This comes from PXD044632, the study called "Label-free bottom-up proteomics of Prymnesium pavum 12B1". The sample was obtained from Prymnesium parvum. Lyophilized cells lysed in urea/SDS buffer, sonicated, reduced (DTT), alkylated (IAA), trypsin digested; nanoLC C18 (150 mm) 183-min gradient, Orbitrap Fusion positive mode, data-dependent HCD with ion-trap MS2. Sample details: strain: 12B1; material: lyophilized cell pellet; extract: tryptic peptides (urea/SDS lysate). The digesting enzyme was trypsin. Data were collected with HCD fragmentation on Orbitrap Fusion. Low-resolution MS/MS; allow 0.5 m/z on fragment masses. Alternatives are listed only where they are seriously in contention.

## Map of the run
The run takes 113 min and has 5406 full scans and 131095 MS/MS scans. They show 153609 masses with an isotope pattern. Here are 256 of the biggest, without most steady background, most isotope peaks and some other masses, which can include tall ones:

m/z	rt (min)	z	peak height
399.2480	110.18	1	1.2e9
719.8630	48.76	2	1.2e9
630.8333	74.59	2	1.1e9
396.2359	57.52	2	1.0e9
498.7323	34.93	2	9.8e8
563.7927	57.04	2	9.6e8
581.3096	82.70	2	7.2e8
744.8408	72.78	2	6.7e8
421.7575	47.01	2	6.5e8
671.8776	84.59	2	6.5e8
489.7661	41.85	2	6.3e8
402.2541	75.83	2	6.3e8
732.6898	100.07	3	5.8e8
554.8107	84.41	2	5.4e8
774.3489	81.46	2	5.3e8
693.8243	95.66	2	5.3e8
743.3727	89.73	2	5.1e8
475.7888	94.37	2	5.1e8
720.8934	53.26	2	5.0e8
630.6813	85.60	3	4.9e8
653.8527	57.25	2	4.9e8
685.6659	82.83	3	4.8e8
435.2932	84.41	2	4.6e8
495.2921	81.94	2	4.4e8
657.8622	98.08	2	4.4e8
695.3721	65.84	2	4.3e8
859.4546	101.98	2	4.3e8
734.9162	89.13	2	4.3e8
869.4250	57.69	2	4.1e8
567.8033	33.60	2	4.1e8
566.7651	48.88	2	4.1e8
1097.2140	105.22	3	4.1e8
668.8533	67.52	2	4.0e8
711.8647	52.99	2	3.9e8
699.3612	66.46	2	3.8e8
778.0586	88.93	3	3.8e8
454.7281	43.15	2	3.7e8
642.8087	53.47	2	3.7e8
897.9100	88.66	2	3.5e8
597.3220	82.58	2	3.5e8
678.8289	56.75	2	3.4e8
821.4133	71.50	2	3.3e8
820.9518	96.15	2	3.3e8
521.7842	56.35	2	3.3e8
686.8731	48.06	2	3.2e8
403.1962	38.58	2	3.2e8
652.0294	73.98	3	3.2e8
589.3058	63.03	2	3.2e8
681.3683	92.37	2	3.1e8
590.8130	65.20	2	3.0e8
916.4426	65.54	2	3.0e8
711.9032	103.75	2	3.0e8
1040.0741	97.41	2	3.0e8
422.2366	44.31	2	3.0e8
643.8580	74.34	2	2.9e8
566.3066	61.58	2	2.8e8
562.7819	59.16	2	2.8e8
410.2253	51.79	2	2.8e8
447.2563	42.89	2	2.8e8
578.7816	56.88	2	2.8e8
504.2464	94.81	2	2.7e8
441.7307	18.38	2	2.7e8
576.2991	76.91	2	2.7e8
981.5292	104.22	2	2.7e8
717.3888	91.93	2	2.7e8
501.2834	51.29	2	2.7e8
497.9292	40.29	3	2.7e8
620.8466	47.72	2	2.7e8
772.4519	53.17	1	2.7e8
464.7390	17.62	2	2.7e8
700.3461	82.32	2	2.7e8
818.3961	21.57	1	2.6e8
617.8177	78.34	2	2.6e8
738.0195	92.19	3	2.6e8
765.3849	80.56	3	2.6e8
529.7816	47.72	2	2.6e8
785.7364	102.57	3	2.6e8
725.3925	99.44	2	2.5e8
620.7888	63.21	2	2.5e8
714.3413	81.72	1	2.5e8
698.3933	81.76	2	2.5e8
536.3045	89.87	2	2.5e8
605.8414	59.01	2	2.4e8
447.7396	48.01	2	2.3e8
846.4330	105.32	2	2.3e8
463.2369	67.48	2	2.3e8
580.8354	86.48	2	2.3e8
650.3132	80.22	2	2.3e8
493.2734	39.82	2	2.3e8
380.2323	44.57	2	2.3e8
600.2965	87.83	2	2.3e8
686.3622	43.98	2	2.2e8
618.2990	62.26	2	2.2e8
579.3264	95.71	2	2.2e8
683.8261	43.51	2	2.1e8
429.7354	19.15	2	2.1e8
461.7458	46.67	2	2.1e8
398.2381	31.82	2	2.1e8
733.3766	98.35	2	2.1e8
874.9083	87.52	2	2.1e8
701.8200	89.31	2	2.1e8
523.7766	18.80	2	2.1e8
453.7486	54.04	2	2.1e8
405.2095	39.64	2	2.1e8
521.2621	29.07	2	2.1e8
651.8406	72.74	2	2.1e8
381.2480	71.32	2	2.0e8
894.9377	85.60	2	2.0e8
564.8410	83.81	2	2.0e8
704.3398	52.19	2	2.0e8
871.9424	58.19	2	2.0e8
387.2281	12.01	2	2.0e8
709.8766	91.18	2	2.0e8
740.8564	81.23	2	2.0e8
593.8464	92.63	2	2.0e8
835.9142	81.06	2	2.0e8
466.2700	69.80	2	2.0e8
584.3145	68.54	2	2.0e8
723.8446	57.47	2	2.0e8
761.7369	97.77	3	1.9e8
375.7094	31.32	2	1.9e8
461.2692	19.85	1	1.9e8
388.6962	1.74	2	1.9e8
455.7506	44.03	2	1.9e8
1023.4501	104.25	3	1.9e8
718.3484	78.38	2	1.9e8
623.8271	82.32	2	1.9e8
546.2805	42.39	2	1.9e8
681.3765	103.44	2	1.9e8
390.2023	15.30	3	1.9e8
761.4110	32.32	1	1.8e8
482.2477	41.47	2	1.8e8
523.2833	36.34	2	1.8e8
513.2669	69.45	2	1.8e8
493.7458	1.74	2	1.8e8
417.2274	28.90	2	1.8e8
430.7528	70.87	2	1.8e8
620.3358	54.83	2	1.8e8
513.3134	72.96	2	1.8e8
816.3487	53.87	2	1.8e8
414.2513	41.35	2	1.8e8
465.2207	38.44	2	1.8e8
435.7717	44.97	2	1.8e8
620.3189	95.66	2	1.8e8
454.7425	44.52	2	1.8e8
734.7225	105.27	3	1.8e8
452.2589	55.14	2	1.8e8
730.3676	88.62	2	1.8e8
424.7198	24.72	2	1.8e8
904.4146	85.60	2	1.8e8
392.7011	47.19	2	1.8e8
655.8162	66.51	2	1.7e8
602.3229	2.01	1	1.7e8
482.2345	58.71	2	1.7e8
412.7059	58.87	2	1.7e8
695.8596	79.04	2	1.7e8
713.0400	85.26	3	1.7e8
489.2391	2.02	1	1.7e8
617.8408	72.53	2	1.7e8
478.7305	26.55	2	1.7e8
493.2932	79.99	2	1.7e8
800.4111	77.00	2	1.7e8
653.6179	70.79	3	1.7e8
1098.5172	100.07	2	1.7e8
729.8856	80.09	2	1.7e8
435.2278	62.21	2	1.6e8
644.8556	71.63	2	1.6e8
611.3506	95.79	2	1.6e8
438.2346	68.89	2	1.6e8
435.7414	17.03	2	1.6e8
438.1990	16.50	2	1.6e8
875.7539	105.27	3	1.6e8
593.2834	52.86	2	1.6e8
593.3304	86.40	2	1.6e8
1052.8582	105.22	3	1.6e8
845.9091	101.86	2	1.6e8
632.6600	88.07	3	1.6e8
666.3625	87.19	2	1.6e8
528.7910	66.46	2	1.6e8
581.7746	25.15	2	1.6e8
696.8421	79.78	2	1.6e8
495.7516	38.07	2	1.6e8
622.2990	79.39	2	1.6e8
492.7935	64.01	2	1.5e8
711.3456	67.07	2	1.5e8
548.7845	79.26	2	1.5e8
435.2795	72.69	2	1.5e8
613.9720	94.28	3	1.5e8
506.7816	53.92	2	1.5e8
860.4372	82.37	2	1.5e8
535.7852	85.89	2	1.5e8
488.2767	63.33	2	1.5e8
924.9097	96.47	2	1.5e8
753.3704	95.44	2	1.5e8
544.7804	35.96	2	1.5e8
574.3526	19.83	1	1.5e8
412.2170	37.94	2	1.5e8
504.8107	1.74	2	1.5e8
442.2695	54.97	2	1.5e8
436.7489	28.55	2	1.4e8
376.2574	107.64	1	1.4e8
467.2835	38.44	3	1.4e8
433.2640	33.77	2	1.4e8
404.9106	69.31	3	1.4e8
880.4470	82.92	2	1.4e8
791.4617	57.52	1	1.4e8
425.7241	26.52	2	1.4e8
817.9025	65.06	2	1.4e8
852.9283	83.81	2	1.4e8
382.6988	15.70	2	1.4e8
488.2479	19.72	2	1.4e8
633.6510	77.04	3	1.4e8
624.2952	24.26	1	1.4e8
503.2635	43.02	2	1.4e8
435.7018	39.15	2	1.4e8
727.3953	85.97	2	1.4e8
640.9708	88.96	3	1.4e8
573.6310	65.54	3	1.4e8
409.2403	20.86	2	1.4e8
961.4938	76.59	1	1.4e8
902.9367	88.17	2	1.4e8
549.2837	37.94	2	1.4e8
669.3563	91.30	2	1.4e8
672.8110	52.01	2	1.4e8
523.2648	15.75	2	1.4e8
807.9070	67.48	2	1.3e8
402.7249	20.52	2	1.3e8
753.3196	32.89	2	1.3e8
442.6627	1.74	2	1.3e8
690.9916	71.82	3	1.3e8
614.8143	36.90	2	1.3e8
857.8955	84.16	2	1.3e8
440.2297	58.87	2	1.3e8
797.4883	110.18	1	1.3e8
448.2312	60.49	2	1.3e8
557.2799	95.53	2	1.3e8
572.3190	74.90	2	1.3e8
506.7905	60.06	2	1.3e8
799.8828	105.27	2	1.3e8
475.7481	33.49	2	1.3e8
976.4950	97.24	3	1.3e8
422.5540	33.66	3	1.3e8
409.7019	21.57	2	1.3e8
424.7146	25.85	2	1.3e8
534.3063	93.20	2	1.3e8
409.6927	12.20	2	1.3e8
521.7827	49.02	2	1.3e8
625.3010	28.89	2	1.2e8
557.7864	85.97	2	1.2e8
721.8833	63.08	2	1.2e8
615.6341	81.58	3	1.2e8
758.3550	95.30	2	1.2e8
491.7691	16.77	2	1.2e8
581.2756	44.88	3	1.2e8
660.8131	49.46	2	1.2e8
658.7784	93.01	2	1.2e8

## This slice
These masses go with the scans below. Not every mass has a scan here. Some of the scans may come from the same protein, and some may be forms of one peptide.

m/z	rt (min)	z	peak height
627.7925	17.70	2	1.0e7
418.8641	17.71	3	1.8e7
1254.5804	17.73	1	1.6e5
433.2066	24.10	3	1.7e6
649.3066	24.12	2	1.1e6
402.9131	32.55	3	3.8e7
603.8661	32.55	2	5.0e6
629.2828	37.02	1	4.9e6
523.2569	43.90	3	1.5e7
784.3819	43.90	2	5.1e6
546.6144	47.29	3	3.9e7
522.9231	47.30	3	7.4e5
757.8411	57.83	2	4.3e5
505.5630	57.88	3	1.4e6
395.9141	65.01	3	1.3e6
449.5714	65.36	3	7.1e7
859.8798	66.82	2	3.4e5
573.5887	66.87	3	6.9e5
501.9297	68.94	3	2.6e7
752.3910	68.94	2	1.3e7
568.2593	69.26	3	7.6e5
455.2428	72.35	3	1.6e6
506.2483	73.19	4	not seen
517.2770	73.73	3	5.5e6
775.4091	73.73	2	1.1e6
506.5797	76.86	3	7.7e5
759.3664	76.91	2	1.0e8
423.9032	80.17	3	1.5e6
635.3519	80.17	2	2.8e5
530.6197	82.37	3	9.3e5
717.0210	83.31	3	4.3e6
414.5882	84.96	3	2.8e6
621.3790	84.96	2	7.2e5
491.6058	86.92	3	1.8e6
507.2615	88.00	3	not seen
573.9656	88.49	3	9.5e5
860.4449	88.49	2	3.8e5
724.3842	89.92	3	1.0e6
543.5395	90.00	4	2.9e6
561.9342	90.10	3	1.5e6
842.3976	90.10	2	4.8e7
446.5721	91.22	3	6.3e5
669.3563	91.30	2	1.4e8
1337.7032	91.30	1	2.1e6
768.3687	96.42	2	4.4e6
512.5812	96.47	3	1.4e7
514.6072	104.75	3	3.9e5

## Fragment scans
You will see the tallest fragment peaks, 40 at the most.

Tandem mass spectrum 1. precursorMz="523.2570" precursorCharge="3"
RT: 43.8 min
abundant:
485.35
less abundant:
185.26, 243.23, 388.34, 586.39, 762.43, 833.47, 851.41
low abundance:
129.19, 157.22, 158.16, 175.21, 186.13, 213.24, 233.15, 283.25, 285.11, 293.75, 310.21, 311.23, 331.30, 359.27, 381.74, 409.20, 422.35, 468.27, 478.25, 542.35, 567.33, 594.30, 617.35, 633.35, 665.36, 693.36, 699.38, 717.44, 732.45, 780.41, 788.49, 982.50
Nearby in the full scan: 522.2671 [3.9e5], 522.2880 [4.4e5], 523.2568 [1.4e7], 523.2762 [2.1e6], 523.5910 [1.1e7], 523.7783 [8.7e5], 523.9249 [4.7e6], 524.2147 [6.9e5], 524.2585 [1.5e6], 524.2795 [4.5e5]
Best candidate: NAVHGDVSAMTPGGVR [0.99]
From: Serine hydroxymethyltransferase (AB1Y20_004229, A0AB34J648)
What each peak is: 175.21 = y1 | 243.23 = y5++ | 285.11 = b3 | 293.75 = y6++ | 331.30 = y3 | 359.27 = y7++ | 381.74 = b8-H2O++ | 388.34 = y4 | 422.35 = b4 | 468.27 = y5-NH3 | 485.35 = y5 | 542.35 = b11++ | 586.39 = y6 | 594.30 = b6 | 633.35 = y13-H2O++ | 665.36 = a7 | 693.36 = b7 | 699.38 = y7-H2O | 717.44 = y7 | 762.43 = b8-H2O | 780.41 = b8 | 788.49 = y8 | 833.47 = b9-H2O | 851.41 = b9 | 982.50 = b10

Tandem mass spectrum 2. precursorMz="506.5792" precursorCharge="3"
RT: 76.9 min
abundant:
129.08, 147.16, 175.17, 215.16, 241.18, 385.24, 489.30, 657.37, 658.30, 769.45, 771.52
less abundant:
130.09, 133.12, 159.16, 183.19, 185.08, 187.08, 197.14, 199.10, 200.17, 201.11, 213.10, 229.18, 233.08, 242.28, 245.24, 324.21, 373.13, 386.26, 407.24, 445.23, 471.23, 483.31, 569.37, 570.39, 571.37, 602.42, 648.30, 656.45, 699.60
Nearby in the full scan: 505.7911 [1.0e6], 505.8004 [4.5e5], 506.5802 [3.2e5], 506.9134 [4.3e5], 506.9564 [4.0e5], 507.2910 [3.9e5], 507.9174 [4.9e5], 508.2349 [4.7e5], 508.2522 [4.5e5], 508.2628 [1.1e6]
Best candidate: EVIMAPDC[+57.0215]IGEGVK [0.90]
From: Phosphoglycerate kinase (AB1Y20_022475, A0AB34JJ34)
What each peak is: 129.08 = y1-H2O | 147.16 = y1 | 229.18 = b2 | 245.24 = y5++ | 324.21 = b3-H2O | 471.23 = y5-H2O | 489.30 = y5 | 602.42 = y6

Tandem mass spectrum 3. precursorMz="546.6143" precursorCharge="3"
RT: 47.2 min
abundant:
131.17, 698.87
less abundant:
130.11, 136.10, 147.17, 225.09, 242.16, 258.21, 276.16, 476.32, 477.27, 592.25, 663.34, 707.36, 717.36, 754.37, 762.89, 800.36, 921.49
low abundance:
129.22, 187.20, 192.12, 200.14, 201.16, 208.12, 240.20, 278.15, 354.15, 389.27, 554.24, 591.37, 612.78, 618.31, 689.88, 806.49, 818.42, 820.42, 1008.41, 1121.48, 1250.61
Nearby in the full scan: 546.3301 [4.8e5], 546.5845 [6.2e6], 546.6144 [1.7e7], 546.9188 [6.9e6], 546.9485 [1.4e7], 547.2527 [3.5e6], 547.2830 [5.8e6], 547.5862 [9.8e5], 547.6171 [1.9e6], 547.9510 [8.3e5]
Best candidate: NFSMGLGLVTEARDK [0.65]; QM[+15.9949]QRFEVLEAIEK isolated at M+1 [0.05]
From: PDZ domain-containing protein (AB1Y20_000066, A0AB34K7X3), if the peptide is right
What each peak is, assuming the first: 129.22 = y1-H2O | 130.11 = y1-NH3 | 147.17 = y1 | 354.15 = b7++ | 618.31 = y5 | 707.36 = b7 | 762.89 = y14++ | 818.42 = y7 | 820.42 = b8

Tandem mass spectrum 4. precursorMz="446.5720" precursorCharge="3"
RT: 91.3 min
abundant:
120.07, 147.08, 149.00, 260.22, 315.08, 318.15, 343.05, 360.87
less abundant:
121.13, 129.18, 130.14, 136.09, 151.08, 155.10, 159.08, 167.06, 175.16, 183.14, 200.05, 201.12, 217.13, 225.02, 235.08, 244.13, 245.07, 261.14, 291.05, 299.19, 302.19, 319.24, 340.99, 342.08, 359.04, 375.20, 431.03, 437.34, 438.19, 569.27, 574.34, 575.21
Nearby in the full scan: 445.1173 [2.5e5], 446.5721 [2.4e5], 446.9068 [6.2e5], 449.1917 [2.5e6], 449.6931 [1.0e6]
Best candidate: FPGYLSVAQDIK [0.99]
From: Uncharacterized protein (AB1Y20_013992, A0AB34IHB8)
What each peak is: 120.07 = imm. F | 129.18 = y1-H2O | 136.09 = imm. Y | 147.08 = y1 | 217.13 = a2 | 245.07 = b2 | 260.22 = y2 | 302.19 = b3 | 375.20 = y3 | 437.34 = y8++ | 574.34 = y5

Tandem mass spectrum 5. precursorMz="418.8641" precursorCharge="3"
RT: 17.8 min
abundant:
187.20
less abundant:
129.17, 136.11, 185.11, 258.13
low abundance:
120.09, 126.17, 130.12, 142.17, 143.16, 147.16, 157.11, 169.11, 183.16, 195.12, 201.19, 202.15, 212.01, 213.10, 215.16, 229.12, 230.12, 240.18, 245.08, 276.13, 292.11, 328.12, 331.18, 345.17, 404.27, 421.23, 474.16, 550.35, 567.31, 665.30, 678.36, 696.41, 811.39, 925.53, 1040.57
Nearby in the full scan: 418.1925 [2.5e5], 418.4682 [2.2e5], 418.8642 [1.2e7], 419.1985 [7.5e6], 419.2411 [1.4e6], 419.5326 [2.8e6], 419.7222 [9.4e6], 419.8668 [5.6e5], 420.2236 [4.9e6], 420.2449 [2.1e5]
Best candidate: TLDNDEYKEK [0.99]
From: Serine hydroxymethyltransferase (AB1Y20_004229, A0AB34J648)
What each peak is: 129.17 = y1-H2O | 136.11 = imm. Y | 147.16 = y1 | 187.20 = a2 | 215.16 = b2 | 258.13 = y2-H2O | 276.13 = y2 | 404.27 = y3 | 550.35 = y4-NH3 | 567.31 = y4 | 678.36 = y5-H2O | 696.41 = y5 | 811.39 = y6 | 925.53 = y7 | 1040.57 = y8

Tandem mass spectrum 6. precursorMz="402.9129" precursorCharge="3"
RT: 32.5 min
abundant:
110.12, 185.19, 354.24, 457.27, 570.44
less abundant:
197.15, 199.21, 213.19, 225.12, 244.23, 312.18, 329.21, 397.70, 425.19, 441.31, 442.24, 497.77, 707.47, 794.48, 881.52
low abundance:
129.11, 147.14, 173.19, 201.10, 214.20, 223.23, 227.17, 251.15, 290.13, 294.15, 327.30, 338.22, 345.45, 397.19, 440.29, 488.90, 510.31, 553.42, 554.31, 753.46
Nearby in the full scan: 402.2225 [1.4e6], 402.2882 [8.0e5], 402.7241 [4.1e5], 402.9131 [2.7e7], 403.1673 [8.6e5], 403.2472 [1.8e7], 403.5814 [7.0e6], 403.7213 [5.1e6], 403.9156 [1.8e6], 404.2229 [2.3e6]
Best candidate: VLLSSHLGRPK [0.99]
From: Phosphoglycerate kinase (AB1Y20_022475, A0AB34JJ34)
What each peak is: 110.12 = imm. H | 129.11 = y1-H2O | 147.14 = y1 | 185.19 = a2 | 213.19 = b2 | 227.17 = y2-NH3 | 244.23 = y2 | 251.15 = b5++ | 354.24 = y6++ | 397.19 = parent-H2O+++ | 397.70 = y7++ | 440.29 = y4-NH3 | 441.31 = y8++ | 457.27 = y4 | 488.90 = y9-H2O++ | 497.77 = y9++ | 570.44 = y5 | 707.47 = y6 | 794.48 = y7 | 881.52 = y8

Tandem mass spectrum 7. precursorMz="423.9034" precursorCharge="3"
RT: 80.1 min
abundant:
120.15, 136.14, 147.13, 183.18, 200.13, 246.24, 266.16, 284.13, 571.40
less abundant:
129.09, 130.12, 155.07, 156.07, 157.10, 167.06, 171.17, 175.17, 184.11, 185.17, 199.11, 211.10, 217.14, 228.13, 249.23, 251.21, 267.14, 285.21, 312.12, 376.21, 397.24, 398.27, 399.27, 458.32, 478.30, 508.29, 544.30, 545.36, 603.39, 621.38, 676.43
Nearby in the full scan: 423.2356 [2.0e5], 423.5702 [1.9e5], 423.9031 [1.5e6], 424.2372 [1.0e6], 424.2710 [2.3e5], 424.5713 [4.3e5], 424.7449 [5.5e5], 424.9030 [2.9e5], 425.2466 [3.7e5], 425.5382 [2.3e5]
Best candidate: TPLPSVMFIHK [0.99]
From: isoleucine--tRNA ligase (AB1Y20_019694, A0AB34JWM9)
What each peak is: 120.15 = imm. F | 129.09 = y1-H2O | 147.13 = y1 | 171.17 = a2 | 199.11 = b2 | 266.16 = y2-H2O | 284.13 = y2 | 312.12 = b3 | 397.24 = y3 | 478.30 = b5-H2O | 544.30 = y4

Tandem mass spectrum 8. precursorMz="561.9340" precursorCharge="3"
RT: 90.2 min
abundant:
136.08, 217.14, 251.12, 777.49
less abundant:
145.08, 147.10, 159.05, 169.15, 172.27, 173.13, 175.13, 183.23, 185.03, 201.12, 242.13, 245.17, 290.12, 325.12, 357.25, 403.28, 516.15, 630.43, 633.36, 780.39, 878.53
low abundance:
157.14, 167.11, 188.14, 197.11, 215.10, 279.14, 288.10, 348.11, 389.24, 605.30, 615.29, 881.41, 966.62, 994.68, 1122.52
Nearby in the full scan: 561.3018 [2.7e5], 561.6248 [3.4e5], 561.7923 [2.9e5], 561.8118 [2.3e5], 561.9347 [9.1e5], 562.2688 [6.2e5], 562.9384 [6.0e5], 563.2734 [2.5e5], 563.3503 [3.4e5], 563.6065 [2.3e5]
Best candidate: DYSPVQSYNNLLDR [0.99]
From: Photosystem I P700 chlorophyll A apoprotein A1 (psaA, Q8MAF8)
What each peak is: 136.08 = imm. Y | 157.14 = y1-H2O | 175.13 = y1 | 251.12 = a2 | 279.14 = b2 | 290.12 = y2 | 348.11 = b3-H2O | 389.24 = b7++ | 403.28 = y3 | 516.15 = y4 | 630.43 = y5 | 777.49 = b7 | 994.68 = y8 | 1122.52 = y9

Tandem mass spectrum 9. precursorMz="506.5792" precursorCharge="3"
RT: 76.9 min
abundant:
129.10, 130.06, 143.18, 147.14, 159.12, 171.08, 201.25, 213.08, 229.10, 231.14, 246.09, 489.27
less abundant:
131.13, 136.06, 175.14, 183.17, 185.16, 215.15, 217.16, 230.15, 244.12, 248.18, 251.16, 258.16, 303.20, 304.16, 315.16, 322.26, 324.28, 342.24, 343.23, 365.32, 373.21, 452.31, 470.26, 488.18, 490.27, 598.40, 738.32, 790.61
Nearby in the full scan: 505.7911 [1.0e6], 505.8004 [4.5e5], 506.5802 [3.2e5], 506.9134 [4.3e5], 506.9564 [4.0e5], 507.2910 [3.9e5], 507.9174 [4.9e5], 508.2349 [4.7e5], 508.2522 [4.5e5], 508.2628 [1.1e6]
The same precursor as scan 2 and at about the same time. The peaks in common include scan 2's b2, y1 and y5.
Best candidate: EVIMAPDC[+57.0215]IGEGVK [0.99]
From: Phosphoglycerate kinase (AB1Y20_022475, A0AB34JJ34)
What each peak is: 129.10 = y1-H2O | 147.14 = y1 | 229.10 = b2 | 246.09 = y2 | 303.20 = y3 | 324.28 = b3-H2O | 342.24 = b3 | 488.18 = y9++ | 489.27 = y5 | 490.27 = y5 M+1

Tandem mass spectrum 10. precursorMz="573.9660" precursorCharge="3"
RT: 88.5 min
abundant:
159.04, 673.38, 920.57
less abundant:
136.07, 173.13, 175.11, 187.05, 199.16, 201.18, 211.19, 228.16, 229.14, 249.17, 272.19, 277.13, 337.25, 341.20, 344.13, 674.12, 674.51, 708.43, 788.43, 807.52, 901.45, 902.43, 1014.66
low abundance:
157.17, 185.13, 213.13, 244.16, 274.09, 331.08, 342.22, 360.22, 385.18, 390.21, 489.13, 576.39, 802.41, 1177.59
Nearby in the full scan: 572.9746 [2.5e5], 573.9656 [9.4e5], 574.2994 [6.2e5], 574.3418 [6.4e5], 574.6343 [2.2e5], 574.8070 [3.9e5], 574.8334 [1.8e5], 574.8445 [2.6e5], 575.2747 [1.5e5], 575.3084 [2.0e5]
Best candidate: SADGVLYLIDPSEGKR [0.99]
From: phosphoribosylformylglycinamidine synthase (AB1Y20_008975, A0AB34K323)
What each peak is: 136.07 = imm. Y | 157.17 = y1-H2O or b4-H2O++ | 159.04 = b2 | 175.11 = y1 | 272.19 = b6++ | 274.09 = b3 | 331.08 = b4 | 337.25 = y6++ | 360.22 = y3 | 489.13 = y4 | 576.39 = y5 | 673.38 = y6 | 788.43 = y7 | 901.45 = y8 | 902.43 = y8 M+1 | 1014.66 = y9 | 1177.59 = y10

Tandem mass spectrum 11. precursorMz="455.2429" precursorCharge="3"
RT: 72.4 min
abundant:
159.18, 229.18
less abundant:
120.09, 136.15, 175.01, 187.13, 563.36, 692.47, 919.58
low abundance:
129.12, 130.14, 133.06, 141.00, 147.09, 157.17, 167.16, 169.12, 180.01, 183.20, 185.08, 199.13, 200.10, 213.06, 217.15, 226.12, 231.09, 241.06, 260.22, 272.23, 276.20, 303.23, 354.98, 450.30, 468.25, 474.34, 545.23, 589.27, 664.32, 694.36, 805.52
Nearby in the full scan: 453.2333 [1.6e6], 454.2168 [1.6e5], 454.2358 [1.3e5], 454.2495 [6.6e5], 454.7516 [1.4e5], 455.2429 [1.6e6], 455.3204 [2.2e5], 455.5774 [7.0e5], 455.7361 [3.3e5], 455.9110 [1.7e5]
Best candidate: SVEENLELFKR [0.99]
From: glutamine--tRNA ligase (AB1Y20_022378, A0AB34JJC6)
What each peak is: 120.09 = imm. F | 157.17 = y1-H2O | 159.18 = a2 | 169.12 = b2-H2O | 175.01 = y1 | 187.13 = b2 | 303.23 = y2 | 450.30 = y3 | 563.36 = y4 | 589.27 = y9++ | 692.47 = y5 | 805.52 = y6 | 919.58 = y7

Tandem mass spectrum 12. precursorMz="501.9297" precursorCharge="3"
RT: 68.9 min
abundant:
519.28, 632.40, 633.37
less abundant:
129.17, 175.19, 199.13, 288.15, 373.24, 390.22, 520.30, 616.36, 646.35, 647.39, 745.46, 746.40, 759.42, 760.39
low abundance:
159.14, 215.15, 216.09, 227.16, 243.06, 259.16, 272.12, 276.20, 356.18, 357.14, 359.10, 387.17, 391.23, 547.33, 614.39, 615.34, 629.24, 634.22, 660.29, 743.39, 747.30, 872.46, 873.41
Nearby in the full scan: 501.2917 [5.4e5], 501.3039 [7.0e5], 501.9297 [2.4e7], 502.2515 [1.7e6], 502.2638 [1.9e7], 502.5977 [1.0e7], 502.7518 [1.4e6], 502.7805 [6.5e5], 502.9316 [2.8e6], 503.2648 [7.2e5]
Best candidate: MKDGDVLLLENTR [0.99]
From: Phosphoglycerate kinase (AB1Y20_022475, A0AB34JJ34)
What each peak is: 175.19 = y1 | 259.16 = y2-NH3 | 276.20 = y2 | 357.14 = b3-H2O | 373.24 = y6++ or y3-NH3 | 390.22 = y3 | 391.23 = y3 M+1 | 519.28 = y4 | 520.30 = y4 M+1 | 547.33 = b5 | 632.40 = y5 | 646.35 = b6 | 745.46 = y6 | 759.42 = b7 | 872.46 = b8

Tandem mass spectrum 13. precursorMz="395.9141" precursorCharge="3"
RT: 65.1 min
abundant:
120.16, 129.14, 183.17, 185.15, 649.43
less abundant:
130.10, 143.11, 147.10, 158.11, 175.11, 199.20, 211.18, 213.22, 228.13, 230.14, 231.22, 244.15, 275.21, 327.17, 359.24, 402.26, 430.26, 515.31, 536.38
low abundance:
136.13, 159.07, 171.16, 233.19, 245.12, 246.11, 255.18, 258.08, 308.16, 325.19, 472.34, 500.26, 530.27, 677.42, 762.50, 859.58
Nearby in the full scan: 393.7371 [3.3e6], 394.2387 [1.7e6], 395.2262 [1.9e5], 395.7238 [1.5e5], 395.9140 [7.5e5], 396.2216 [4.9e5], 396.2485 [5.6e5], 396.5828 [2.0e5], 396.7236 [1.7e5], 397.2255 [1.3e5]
Best candidate: no peptide assigned

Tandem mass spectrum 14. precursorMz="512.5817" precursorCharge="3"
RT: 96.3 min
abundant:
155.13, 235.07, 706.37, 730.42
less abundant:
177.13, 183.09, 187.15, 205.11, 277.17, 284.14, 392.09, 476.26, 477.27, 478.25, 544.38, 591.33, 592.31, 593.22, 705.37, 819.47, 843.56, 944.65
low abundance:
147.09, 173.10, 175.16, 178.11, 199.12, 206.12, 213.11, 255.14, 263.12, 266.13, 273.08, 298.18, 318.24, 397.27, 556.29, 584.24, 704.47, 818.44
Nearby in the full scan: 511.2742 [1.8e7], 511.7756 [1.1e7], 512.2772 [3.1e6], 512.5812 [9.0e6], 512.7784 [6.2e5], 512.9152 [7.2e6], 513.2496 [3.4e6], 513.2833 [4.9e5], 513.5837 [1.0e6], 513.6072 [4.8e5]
Best candidate: EADFETIGEFLHK [0.99]
From: Serine hydroxymethyltransferase (AB1Y20_004229, A0AB34J648)
What each peak is: 147.09 = y1 | 173.10 = a2 | 183.09 = b2-H2O | 199.12 = y3++ | 266.13 = y2-H2O | 284.14 = y2 | 298.18 = b3-H2O | 397.27 = y3 | 544.38 = y4 | 592.31 = b5 | 730.42 = y6 | 843.56 = y7 | 944.65 = y8

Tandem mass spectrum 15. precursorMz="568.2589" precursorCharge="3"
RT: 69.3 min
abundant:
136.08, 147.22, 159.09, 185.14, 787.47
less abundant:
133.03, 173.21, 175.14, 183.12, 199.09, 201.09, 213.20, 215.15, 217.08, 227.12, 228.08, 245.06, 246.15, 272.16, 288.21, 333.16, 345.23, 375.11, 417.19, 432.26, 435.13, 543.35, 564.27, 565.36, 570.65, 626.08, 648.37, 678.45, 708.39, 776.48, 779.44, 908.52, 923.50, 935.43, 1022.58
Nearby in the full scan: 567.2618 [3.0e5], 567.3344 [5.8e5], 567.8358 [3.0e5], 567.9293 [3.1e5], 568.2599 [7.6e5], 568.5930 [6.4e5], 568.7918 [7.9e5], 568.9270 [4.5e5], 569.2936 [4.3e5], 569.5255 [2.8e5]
Best candidate: C[+39.9949]KYEPEHC[+57.0215]AIVWK [0.75]
From: MHD domain-containing protein (AB1Y20_016613, A0AB34IAB7), if the peptide is right
What each peak is: 136.08 = imm. Y | 147.22 = y1 | 159.09 = imm. W | 272.16 = b2 | 333.16 = y2 | 417.19 = b3-H2O | 432.26 = y3 | 435.13 = b3 | 564.27 = b4 | 570.65 = y9++ or b9-H2O++ | 626.08 = y10-H2O++ | 776.48 = y6

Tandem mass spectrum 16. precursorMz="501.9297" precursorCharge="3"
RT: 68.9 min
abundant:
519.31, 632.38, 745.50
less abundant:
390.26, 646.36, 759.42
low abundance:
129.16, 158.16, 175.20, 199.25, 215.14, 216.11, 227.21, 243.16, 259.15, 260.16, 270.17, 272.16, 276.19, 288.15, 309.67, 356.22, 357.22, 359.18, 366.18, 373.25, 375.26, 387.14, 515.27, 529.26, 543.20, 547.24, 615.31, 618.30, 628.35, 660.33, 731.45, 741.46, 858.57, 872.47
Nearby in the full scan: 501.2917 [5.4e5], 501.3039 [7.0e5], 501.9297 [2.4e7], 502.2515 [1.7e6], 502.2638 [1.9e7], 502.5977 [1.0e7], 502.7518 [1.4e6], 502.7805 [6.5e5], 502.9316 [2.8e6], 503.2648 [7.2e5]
The same precursor as scan 12 and at about the same time. The peaks in common include that scan's b7, b8, y1, y2, y3, y4, y5 and y6.
Best candidate: MKDGDVLLLENTR [0.99]
From: Phosphoglycerate kinase (AB1Y20_022475, A0AB34JJ34)
What each peak is: 158.16 = y1-NH3 | 175.20 = y1 | 243.16 = b2-NH3 | 259.15 = y2-NH3 | 276.19 = y2 | 357.22 = b3-H2O | 373.25 = y6++ or y3-NH3 | 375.26 = b3 | 390.26 = y3 | 519.31 = y4 | 529.26 = b5-H2O | 547.24 = b5 | 615.31 = y5-NH3 or b11++ | 628.35 = b6-H2O | 632.38 = y5 | 646.36 = b6 | 741.46 = b7-H2O | 745.50 = y6 | 759.42 = b7 | 858.57 = y7 | 872.47 = b8

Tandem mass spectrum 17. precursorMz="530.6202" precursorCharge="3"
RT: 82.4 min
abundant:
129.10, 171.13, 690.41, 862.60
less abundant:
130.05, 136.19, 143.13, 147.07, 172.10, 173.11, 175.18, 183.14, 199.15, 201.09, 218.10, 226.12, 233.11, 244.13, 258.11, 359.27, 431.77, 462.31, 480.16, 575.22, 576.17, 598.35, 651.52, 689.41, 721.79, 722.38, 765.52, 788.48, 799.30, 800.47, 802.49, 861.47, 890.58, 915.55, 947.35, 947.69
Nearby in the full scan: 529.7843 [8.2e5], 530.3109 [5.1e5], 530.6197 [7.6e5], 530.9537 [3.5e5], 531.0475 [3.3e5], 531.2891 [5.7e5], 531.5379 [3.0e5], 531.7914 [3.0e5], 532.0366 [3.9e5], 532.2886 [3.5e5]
Best candidate: FGLNDKLLLDNEAK [0.99]
From: MHD domain-containing protein (AB1Y20_016613, A0AB34IAB7)
What each peak is: 129.10 = y1-H2O | 147.07 = y1 | 201.09 = y2-NH3 | 218.10 = y2 | 576.17 = y5 | 689.41 = y6 | 721.79 = y13++ | 788.48 = b7 | 802.49 = y7 | 915.55 = y8

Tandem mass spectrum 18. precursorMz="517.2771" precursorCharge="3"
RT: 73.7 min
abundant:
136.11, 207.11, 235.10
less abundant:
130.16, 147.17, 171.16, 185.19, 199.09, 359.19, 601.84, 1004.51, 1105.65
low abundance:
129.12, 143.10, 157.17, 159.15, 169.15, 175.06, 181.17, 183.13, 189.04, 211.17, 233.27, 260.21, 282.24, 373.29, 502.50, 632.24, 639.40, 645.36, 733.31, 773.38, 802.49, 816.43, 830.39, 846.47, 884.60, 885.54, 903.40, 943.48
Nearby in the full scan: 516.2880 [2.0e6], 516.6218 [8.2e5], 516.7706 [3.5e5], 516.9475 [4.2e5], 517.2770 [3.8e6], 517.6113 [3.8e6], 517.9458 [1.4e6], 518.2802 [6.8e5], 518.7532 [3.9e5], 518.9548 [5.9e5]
Best candidate: AYLPTTTYHEILK [0.99]
From: Uncharacterized protein (AB1Y20_016233, A0AB34IC63)
What each peak is: 129.12 = y1-H2O | 130.16 = y1-NH3 | 136.11 = imm. Y | 147.17 = y1 | 207.11 = a2 | 235.10 = b2 | 260.21 = y2 | 373.29 = y3 | 502.50 = y4 or y8++ | 601.84 = y10++ | 639.40 = y5 | 802.49 = y6 | 903.40 = y7 | 1004.51 = y8 | 1105.65 = y9

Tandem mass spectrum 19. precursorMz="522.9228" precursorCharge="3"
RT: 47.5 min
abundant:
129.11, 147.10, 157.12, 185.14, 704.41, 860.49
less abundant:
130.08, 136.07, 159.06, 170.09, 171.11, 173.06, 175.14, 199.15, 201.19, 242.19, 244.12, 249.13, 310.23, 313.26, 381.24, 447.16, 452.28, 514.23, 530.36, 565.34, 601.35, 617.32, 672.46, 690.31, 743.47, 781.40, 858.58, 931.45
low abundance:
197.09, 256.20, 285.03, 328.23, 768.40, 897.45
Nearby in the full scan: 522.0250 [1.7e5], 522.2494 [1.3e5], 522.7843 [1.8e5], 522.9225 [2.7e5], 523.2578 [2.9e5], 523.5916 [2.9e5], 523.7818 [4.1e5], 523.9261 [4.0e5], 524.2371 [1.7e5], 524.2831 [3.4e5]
Best candidate: QAKEEAESEIAAYK [0.99]
From: V-type proton ATPase subunit G (AB1Y20_000924, A0AB34K674)
What each peak is: 129.11 = y1-H2O | 136.07 = imm. Y | 147.10 = y1 | 310.23 = y2 | 328.23 = b3 | 381.24 = y3 | 452.28 = y4 | 565.34 = y5 | 768.40 = b7-H2O | 781.40 = y7

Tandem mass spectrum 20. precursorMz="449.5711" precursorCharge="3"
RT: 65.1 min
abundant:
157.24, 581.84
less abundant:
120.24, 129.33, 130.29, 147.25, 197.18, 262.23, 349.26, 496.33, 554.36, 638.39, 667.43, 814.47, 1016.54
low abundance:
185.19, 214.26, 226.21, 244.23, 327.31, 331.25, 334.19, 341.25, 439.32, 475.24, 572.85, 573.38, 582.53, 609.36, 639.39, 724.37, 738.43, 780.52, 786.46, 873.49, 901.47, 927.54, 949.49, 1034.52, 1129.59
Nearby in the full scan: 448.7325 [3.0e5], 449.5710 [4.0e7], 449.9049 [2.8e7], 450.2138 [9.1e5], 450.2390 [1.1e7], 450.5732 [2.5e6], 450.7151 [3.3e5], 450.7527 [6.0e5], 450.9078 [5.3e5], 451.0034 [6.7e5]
Best candidate: ALGRPQDLFSDK [0.99]
From: Photosystem I P700 chlorophyll A apoprotein A1 (psaA, Q8MAF8)
What each peak is: 120.24 = imm. F | 147.25 = y1 | 157.24 = a2 | 185.19 = b2 | 214.26 = a3 | 244.23 = y2-H2O | 262.23 = y2 | 331.25 = y3-H2O | 349.26 = y3 | 475.24 = y8++ | 496.33 = y4 | 572.85 = y10-H2O++ | 581.84 = y10++ | 609.36 = y5 | 638.39 = y11++ | 724.37 = y6 | 738.43 = b7 | 949.49 = y8

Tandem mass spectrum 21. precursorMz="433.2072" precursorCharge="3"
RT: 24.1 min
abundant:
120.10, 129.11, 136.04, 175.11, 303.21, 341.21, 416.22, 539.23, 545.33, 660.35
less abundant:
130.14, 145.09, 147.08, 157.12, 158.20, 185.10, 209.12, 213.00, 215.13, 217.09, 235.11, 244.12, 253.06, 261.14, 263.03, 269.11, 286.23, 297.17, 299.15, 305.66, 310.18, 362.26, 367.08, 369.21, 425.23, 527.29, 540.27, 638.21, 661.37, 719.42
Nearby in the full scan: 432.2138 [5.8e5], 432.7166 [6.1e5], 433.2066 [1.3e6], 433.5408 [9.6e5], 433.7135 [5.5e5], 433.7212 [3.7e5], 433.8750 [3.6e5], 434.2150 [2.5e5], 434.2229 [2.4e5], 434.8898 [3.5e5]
Best candidate: TAHDNVDELQR [0.99]
From: C2 domain-containing protein (AB1Y20_005432, A0AB34J675)
What each peak is: 145.09 = a2 | 157.12 = y1-H2O | 175.11 = y1 | 261.14 = b5-H2O++ | 303.21 = y2 | 310.18 = b3 | 416.22 = y3 | 425.23 = b4 | 527.29 = y4-H2O | 539.23 = b5 | 545.33 = y4 | 638.21 = b6 | 660.35 = y5 | 661.37 = y5 M+1

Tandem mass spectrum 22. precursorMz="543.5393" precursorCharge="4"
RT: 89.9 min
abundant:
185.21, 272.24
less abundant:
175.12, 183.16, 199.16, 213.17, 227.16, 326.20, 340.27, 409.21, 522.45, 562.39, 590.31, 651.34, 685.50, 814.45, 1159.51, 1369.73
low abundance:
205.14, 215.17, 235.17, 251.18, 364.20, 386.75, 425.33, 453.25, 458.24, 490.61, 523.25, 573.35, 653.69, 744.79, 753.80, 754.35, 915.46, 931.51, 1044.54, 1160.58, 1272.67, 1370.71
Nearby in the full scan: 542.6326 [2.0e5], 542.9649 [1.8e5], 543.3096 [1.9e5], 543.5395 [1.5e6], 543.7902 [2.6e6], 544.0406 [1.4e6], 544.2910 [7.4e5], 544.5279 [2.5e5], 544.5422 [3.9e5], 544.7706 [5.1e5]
Best candidate: VLPELIHPLDETYELHPR [0.99]
From: Isochorismatase-like domain-containing protein (AB1Y20_012845, A0AB34ILW5)
What each peak is: 175.12 = y1 | 185.21 = a2 | 205.14 = y3++ | 213.17 = b2 | 272.24 = y2 | 326.20 = y5++ | 409.21 = y3 | 458.24 = y7++ | 522.45 = y4 | 523.25 = y4 M+1 | 651.34 = y5 | 653.69 = y16+++ | 685.50 = y11++ | 753.80 = y12++ | 814.45 = y6 | 915.46 = y7 | 931.51 = y15++ | 1044.54 = y8 | 1159.51 = y9 | 1160.58 = y9 M+1 | 1272.67 = y10 | 1369.73 = y11 | 1370.71 = y11 M+1

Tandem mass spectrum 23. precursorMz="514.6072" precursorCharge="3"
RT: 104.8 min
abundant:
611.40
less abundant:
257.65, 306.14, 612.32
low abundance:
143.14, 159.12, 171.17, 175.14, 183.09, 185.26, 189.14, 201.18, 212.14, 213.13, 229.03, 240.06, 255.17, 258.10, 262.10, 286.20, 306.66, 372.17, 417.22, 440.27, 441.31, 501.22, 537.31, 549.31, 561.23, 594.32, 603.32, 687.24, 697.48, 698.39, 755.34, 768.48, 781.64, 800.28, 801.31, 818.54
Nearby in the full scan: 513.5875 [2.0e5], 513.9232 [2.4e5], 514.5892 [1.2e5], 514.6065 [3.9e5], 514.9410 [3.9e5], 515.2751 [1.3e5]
Best candidate: unassigned

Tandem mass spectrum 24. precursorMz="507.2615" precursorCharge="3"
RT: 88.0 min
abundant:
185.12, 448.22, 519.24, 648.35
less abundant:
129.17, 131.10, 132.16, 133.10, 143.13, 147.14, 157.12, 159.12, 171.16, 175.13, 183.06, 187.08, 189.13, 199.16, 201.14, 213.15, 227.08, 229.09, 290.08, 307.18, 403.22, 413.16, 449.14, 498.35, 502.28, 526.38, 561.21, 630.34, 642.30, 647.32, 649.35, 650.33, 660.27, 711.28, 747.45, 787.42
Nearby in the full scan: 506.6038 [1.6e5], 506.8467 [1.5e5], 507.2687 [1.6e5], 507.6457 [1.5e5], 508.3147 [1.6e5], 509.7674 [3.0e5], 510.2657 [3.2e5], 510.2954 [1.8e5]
Best candidate: SAC[+57.0215]ELVLVEASSVR [0.99]
From: Choline transporter-like protein (AB1Y20_005572, A0AB34J654)
What each peak is: 131.10 = a2 | 157.12 = y1-H2O | 159.12 = b2 | 175.13 = y1 | 448.22 = y4 | 449.14 = y4 M+1 | 502.28 = y5-NH3 | 519.24 = y5 | 561.21 = b5 | 630.34 = y6-H2O | 642.30 = b6-H2O | 648.35 = y6 | 649.35 = y6 M+1 | 660.27 = b6 | 747.45 = y7

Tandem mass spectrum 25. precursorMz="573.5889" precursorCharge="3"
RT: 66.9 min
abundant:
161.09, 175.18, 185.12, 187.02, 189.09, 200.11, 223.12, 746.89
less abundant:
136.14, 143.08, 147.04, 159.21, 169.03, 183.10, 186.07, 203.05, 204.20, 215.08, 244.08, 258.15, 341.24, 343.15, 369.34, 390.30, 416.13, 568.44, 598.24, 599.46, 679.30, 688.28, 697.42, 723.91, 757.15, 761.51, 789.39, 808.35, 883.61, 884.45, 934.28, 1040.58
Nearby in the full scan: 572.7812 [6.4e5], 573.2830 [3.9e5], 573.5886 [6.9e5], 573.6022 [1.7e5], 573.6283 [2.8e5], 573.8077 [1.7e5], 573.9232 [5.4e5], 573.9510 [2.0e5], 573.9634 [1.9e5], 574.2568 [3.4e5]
Best candidate: GMEGSSMGVWVAHGEGK [0.90]
From: phosphoribosylformylglycinamidine synthase (AB1Y20_008975, A0AB34K323)
What each peak is: 147.04 = y1 | 159.21 = imm. W | 161.09 = a2 | 189.09 = b2 | 204.20 = y2 | 369.34 = b8++ | 390.30 = y4 | 598.24 = y6 | 679.30 = y7-H2O | 697.42 = y7 | 757.15 = y15-H2O++ or y15-NH3++ | 883.61 = y8

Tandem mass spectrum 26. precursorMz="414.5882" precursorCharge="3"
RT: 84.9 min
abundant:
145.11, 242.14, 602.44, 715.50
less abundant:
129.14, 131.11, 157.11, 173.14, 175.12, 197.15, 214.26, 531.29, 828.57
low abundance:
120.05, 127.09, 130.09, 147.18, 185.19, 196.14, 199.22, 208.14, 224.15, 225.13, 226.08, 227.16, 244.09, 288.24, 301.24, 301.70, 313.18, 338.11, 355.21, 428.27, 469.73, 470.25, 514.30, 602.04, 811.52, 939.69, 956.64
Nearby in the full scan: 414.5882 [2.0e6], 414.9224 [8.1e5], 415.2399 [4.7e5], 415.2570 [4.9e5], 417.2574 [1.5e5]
Best candidate: TALQILADKLR [0.99]
From: NADH dehydrogenase subunit 11 (AB1Y20_017134, A0AB34ICG3)
What each peak is: 145.11 = a2 | 157.11 = y1-H2O | 173.14 = b2 | 175.12 = y1 | 288.24 = y2 | 301.70 = y5++ | 514.30 = y4-NH3 | 531.29 = y4 | 602.44 = y5 | 715.50 = y6 | 811.52 = y7-NH3 | 828.57 = y7 | 939.69 = y8-NH3 | 956.64 = y8

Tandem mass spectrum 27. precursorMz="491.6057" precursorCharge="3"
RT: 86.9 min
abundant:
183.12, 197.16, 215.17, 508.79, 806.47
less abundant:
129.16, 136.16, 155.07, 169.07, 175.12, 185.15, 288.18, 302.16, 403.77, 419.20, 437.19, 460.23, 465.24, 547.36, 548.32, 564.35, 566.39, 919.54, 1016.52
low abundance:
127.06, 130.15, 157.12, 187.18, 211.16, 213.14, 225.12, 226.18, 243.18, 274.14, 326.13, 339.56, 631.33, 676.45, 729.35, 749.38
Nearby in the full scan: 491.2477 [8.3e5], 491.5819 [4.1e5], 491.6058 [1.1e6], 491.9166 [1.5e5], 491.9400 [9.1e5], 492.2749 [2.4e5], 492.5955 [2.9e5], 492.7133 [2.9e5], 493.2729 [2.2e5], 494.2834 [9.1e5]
Best candidate: EIVDPLGGKFEIR [0.99]
From: phosphoribosylformylglycinamidine synthase (AB1Y20_008975, A0AB34K323)
What each peak is: 157.12 = y1-H2O | 175.12 = y1 | 215.17 = a2 | 225.12 = b2-H2O | 243.18 = b2 | 288.18 = y2 | 339.56 = y9+++ | 403.77 = y7++ | 460.23 = y8++ | 508.79 = y9++ | 564.35 = y4 | 566.39 = y10++ | 749.38 = y6 | 806.47 = y7 | 919.54 = y8 | 1016.52 = y9

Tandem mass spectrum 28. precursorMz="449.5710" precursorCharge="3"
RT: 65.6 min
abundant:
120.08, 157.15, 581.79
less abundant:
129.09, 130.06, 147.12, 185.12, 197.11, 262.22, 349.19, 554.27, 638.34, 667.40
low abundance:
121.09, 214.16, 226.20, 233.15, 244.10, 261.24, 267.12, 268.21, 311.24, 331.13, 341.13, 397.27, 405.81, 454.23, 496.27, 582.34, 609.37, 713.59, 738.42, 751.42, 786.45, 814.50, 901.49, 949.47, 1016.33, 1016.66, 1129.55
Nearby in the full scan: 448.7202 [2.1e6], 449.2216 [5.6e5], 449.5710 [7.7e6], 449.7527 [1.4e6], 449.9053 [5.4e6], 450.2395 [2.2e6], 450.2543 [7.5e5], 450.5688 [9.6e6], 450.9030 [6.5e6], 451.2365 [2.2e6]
Same precursor as scan 20. Recurring here: that scan's y1, y2, y3, y4, y5, y8, y10++ and y11++.
Best candidate: ALGRPQDLFSDK [0.99]
From: Photosystem I P700 chlorophyll A apoprotein A1 (psaA, Q8MAF8)
What each peak is: 120.08 = imm. F | 129.09 = y1-H2O | 147.12 = y1 | 157.15 = a2 | 185.12 = b2 | 214.16 = a3 | 244.10 = y2-H2O | 262.22 = y2 | 331.13 = y3-H2O | 349.19 = y3 | 496.27 = y4 | 581.79 = y10++ | 609.37 = y5 | 638.34 = y11++ | 738.42 = b7 | 949.47 = y8

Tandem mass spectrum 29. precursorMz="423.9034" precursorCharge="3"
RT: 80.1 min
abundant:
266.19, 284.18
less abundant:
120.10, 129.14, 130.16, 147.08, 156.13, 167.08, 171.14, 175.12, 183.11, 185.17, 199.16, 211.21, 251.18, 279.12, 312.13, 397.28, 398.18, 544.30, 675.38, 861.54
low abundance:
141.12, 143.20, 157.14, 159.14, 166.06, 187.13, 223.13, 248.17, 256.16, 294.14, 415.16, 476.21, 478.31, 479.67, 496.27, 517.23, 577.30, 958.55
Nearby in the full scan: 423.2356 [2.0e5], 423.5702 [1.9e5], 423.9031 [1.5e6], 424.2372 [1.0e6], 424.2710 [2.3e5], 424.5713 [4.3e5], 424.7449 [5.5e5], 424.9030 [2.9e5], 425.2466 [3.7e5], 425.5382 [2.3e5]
Same precursor as scan 7 and at about the same time. The peaks in common include scan 7's b2, b3, y1, y2, y3 and y4.
Best candidate: TPLPSVMFIHK [0.99]
From: isoleucine--tRNA ligase (AB1Y20_019694, A0AB34JWM9)
What each peak is: 120.10 = imm. F | 129.14 = y1-H2O | 147.08 = y1 | 171.14 = a2 | 199.16 = b2 | 266.19 = y2-H2O | 284.18 = y2 | 294.14 = b3-H2O | 312.13 = b3 | 397.28 = y3 | 478.31 = b5-H2O | 479.67 = y8++ | 496.27 = b5 | 544.30 = y4 | 577.30 = b6-H2O | 675.38 = y5 | 861.54 = y7 | 958.55 = y8

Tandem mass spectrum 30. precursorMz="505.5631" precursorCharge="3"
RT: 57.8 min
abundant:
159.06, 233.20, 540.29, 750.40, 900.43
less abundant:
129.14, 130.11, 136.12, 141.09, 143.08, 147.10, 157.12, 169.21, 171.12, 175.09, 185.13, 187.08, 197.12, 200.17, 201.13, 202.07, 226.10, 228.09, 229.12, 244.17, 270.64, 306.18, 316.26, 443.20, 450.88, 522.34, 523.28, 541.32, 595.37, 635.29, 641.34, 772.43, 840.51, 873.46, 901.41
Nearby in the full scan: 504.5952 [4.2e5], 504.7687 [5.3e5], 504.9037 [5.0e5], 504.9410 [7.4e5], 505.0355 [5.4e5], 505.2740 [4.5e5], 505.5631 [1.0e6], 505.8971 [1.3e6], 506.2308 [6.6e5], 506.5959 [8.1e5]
Best candidate: DASNNLGAMTPHMR [0.99]
From: glucan endo-1,3-beta-D-glucosidase (AB1Y20_000769, A0AB34K8Y8)
What each peak is: 157.12 = y1-H2O | 159.06 = a2 | 175.09 = y1 | 187.08 = b2 | 270.64 = y4++ | 306.18 = y2 | 443.20 = y3 | 450.88 = y8++ | 522.34 = y4-H2O | 540.29 = y4 | 541.32 = y4 M+1 | 641.34 = y5 | 772.43 = y6 | 900.43 = y8 | 901.41 = y8 M+1

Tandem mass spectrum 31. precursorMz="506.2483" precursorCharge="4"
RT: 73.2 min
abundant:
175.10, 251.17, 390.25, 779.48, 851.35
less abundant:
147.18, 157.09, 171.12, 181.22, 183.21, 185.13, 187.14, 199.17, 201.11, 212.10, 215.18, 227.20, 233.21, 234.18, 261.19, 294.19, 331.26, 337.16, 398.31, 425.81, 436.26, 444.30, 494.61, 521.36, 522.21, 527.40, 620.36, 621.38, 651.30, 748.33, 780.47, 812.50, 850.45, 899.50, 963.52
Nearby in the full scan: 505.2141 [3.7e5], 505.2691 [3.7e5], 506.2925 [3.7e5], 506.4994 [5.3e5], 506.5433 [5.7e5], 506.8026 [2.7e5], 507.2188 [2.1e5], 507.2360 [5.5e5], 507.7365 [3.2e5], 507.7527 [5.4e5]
Best candidate: LFLHPNPGASHEDGDFLR [0.90]
From: glutamine--tRNA ligase (AB1Y20_022378, A0AB34JJC6)
What each peak is: 157.09 = y1-H2O | 175.10 = y1 | 233.21 = a2 | 261.19 = b2 | 651.30 = y12++ or b12++ | 851.35 = y7

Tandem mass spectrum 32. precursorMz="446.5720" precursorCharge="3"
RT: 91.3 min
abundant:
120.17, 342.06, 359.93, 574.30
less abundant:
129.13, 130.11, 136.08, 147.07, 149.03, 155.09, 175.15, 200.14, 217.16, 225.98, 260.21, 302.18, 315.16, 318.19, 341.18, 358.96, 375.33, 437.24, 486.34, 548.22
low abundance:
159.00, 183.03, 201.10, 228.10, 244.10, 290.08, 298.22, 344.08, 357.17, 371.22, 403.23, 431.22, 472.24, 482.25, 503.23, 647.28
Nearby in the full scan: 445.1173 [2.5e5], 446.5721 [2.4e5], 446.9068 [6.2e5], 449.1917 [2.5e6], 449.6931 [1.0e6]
The same precursor as scan 4 and at about the same time. Recurring here: scan 4's b3, y1, y2, y3 and y5.
Best candidate: FPGYLSVAQDIK [0.99]
From: Uncharacterized protein (AB1Y20_013992, A0AB34IHB8)
What each peak is: 120.17 = imm. F | 129.13 = y1-H2O | 136.08 = imm. Y | 147.07 = y1 | 217.16 = a2 | 260.21 = y2 | 302.18 = b3 | 375.33 = y3 | 437.24 = y8++ or a4 | 482.25 = b9++ | 503.23 = y4 | 574.30 = y5

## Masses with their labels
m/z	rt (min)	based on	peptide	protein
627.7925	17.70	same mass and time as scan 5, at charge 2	TLDNDEYKEK	Serine hydroxymethyltransferase (A0AB34J648)
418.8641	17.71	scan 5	TLDNDEYKEK	Serine hydroxymethyltransferase (A0AB34J648)
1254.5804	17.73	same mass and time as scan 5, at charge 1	TLDNDEYKEK	Serine hydroxymethyltransferase (A0AB34J648)
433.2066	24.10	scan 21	TAHDNVDELQR	C2 domain-containing protein (A0AB34J675)
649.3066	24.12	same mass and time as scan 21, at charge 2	TAHDNVDELQR	C2 domain-containing protein (A0AB34J675)
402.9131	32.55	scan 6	VLLSSHLGRPK	Phosphoglycerate kinase (A0AB34JJ34)
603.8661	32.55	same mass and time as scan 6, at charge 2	VLLSSHLGRPK	Phosphoglycerate kinase (A0AB34JJ34)
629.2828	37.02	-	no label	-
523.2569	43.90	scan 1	NAVHGDVSAMTPGGVR	Serine hydroxymethyltransferase (A0AB34J648)
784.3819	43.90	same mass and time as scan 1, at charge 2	NAVHGDVSAMTPGGVR	Serine hydroxymethyltransferase (A0AB34J648)
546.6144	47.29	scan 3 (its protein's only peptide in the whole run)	NFSMGLGLVTEARDK (uncertain)	PDZ domain-containing protein (A0AB34K7X3), if the peptide is right (rests on one peptide)
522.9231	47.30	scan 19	QAKEEAESEIAAYK	V-type proton ATPase subunit G (A0AB34K674)
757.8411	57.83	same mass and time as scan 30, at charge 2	DASNNLGAMTPHMR	glucan endo-1,3-beta-D-glucosidase (A0AB34K8Y8)
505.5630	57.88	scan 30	DASNNLGAMTPHMR	glucan endo-1,3-beta-D-glucosidase (A0AB34K8Y8)
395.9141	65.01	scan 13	no label	-
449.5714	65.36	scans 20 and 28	ALGRPQDLFSDK	psaA
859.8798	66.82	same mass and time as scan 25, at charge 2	GMEGSSMGVWVAHGEGK	phosphoribosylformylglycinamidine synthase (A0AB34K323)
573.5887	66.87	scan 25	GMEGSSMGVWVAHGEGK	phosphoribosylformylglycinamidine synthase (A0AB34K323)
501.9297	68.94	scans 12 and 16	MKDGDVLLLENTR	Phosphoglycerate kinase (A0AB34JJ34)
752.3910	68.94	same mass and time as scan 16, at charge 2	MKDGDVLLLENTR	Phosphoglycerate kinase (A0AB34JJ34)
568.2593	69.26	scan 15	C[+39.9949]KYEPEHC[+57.0215]AIVWK (uncertain)	MHD domain-containing protein (A0AB34IAB7), if the peptide is right
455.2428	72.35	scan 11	SVEENLELFKR	glutamine--tRNA ligase (A0AB34JJC6)
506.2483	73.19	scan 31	LFLHPNPGASHEDGDFLR	glutamine--tRNA ligase (A0AB34JJC6)
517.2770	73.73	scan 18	AYLPTTTYHEILK	Uncharacterized protein (A0AB34IC63)
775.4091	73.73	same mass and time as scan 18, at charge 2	AYLPTTTYHEILK	Uncharacterized protein (A0AB34IC63)
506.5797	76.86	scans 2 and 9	EVIMAPDC[+57.0215]IGEGVK	Phosphoglycerate kinase (A0AB34JJ34)
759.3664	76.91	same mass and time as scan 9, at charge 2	EVIMAPDC[+57.0215]IGEGVK	Phosphoglycerate kinase (A0AB34JJ34)
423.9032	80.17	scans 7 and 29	TPLPSVMFIHK	isoleucine--tRNA ligase (A0AB34JWM9)
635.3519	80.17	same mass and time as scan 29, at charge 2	TPLPSVMFIHK	isoleucine--tRNA ligase (A0AB34JWM9)
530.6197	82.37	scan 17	FGLNDKLLLDNEAK	MHD domain-containing protein (A0AB34IAB7)
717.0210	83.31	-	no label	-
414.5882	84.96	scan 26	TALQILADKLR	NADH dehydrogenase subunit 11 (A0AB34ICG3)
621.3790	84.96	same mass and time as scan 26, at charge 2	TALQILADKLR	NADH dehydrogenase subunit 11 (A0AB34ICG3)
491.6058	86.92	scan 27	EIVDPLGGKFEIR	phosphoribosylformylglycinamidine synthase (A0AB34K323)
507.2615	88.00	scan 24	SAC[+57.0215]ELVLVEASSVR	Choline transporter-like protein (A0AB34J654)
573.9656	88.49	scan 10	SADGVLYLIDPSEGKR	phosphoribosylformylglycinamidine synthase (A0AB34K323)
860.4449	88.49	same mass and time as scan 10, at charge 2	SADGVLYLIDPSEGKR	phosphoribosylformylglycinamidine synthase (A0AB34K323)
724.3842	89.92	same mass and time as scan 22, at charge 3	VLPELIHPLDETYELHPR	Isochorismatase-like domain-containing protein (A0AB34ILW5)
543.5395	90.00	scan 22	VLPELIHPLDETYELHPR	Isochorismatase-like domain-containing protein (A0AB34ILW5)
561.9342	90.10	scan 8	DYSPVQSYNNLLDR	psaA
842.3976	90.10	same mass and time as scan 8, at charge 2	DYSPVQSYNNLLDR	psaA
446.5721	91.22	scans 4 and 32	FPGYLSVAQDIK	Uncharacterized protein (A0AB34IHB8)
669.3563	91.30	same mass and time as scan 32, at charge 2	FPGYLSVAQDIK	Uncharacterized protein (A0AB34IHB8)
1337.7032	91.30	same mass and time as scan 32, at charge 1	FPGYLSVAQDIK	Uncharacterized protein (A0AB34IHB8)
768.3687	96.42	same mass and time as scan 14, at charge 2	EADFETIGEFLHK	Serine hydroxymethyltransferase (A0AB34J648)
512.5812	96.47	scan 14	EADFETIGEFLHK	Serine hydroxymethyltransferase (A0AB34J648)
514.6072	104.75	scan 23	no label	-

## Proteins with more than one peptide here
- Scans 1, 5 and 14: 3 peptides of Serine hydroxymethyltransferase (AB1Y20_004229, A0AB34J648). These scans cover residues 387-402, 415-427 and 449-458 of its 478 residues.
- Scans 2, 6, 9, 12 and 16: 3 peptides of Phosphoglycerate kinase (AB1Y20_022475, A0AB34JJ34). These scans cover residues 141-151, 174-187 and 193-205 of its 484 residues.
- Scans 8, 20 and 28: 2 peptides of Photosystem I P700 chlorophyll A apoprotein A1 (psaA, Q8MAF8). These scans cover residues 352-365 and 400-411 of its 465 residues.
- Scans 10, 25 and 27: 3 peptides of phosphoribosylformylglycinamidine synthase (AB1Y20_008975, A0AB34K323). These scans cover residues 536-548, 837-852 and 1203-1219 of its 1318 residues.
- Scans 11 and 31: 2 peptides of glutamine--tRNA ligase (AB1Y20_022378, A0AB34JJC6). These scans cover residues 260-270 and 589-606 of its 669 residues.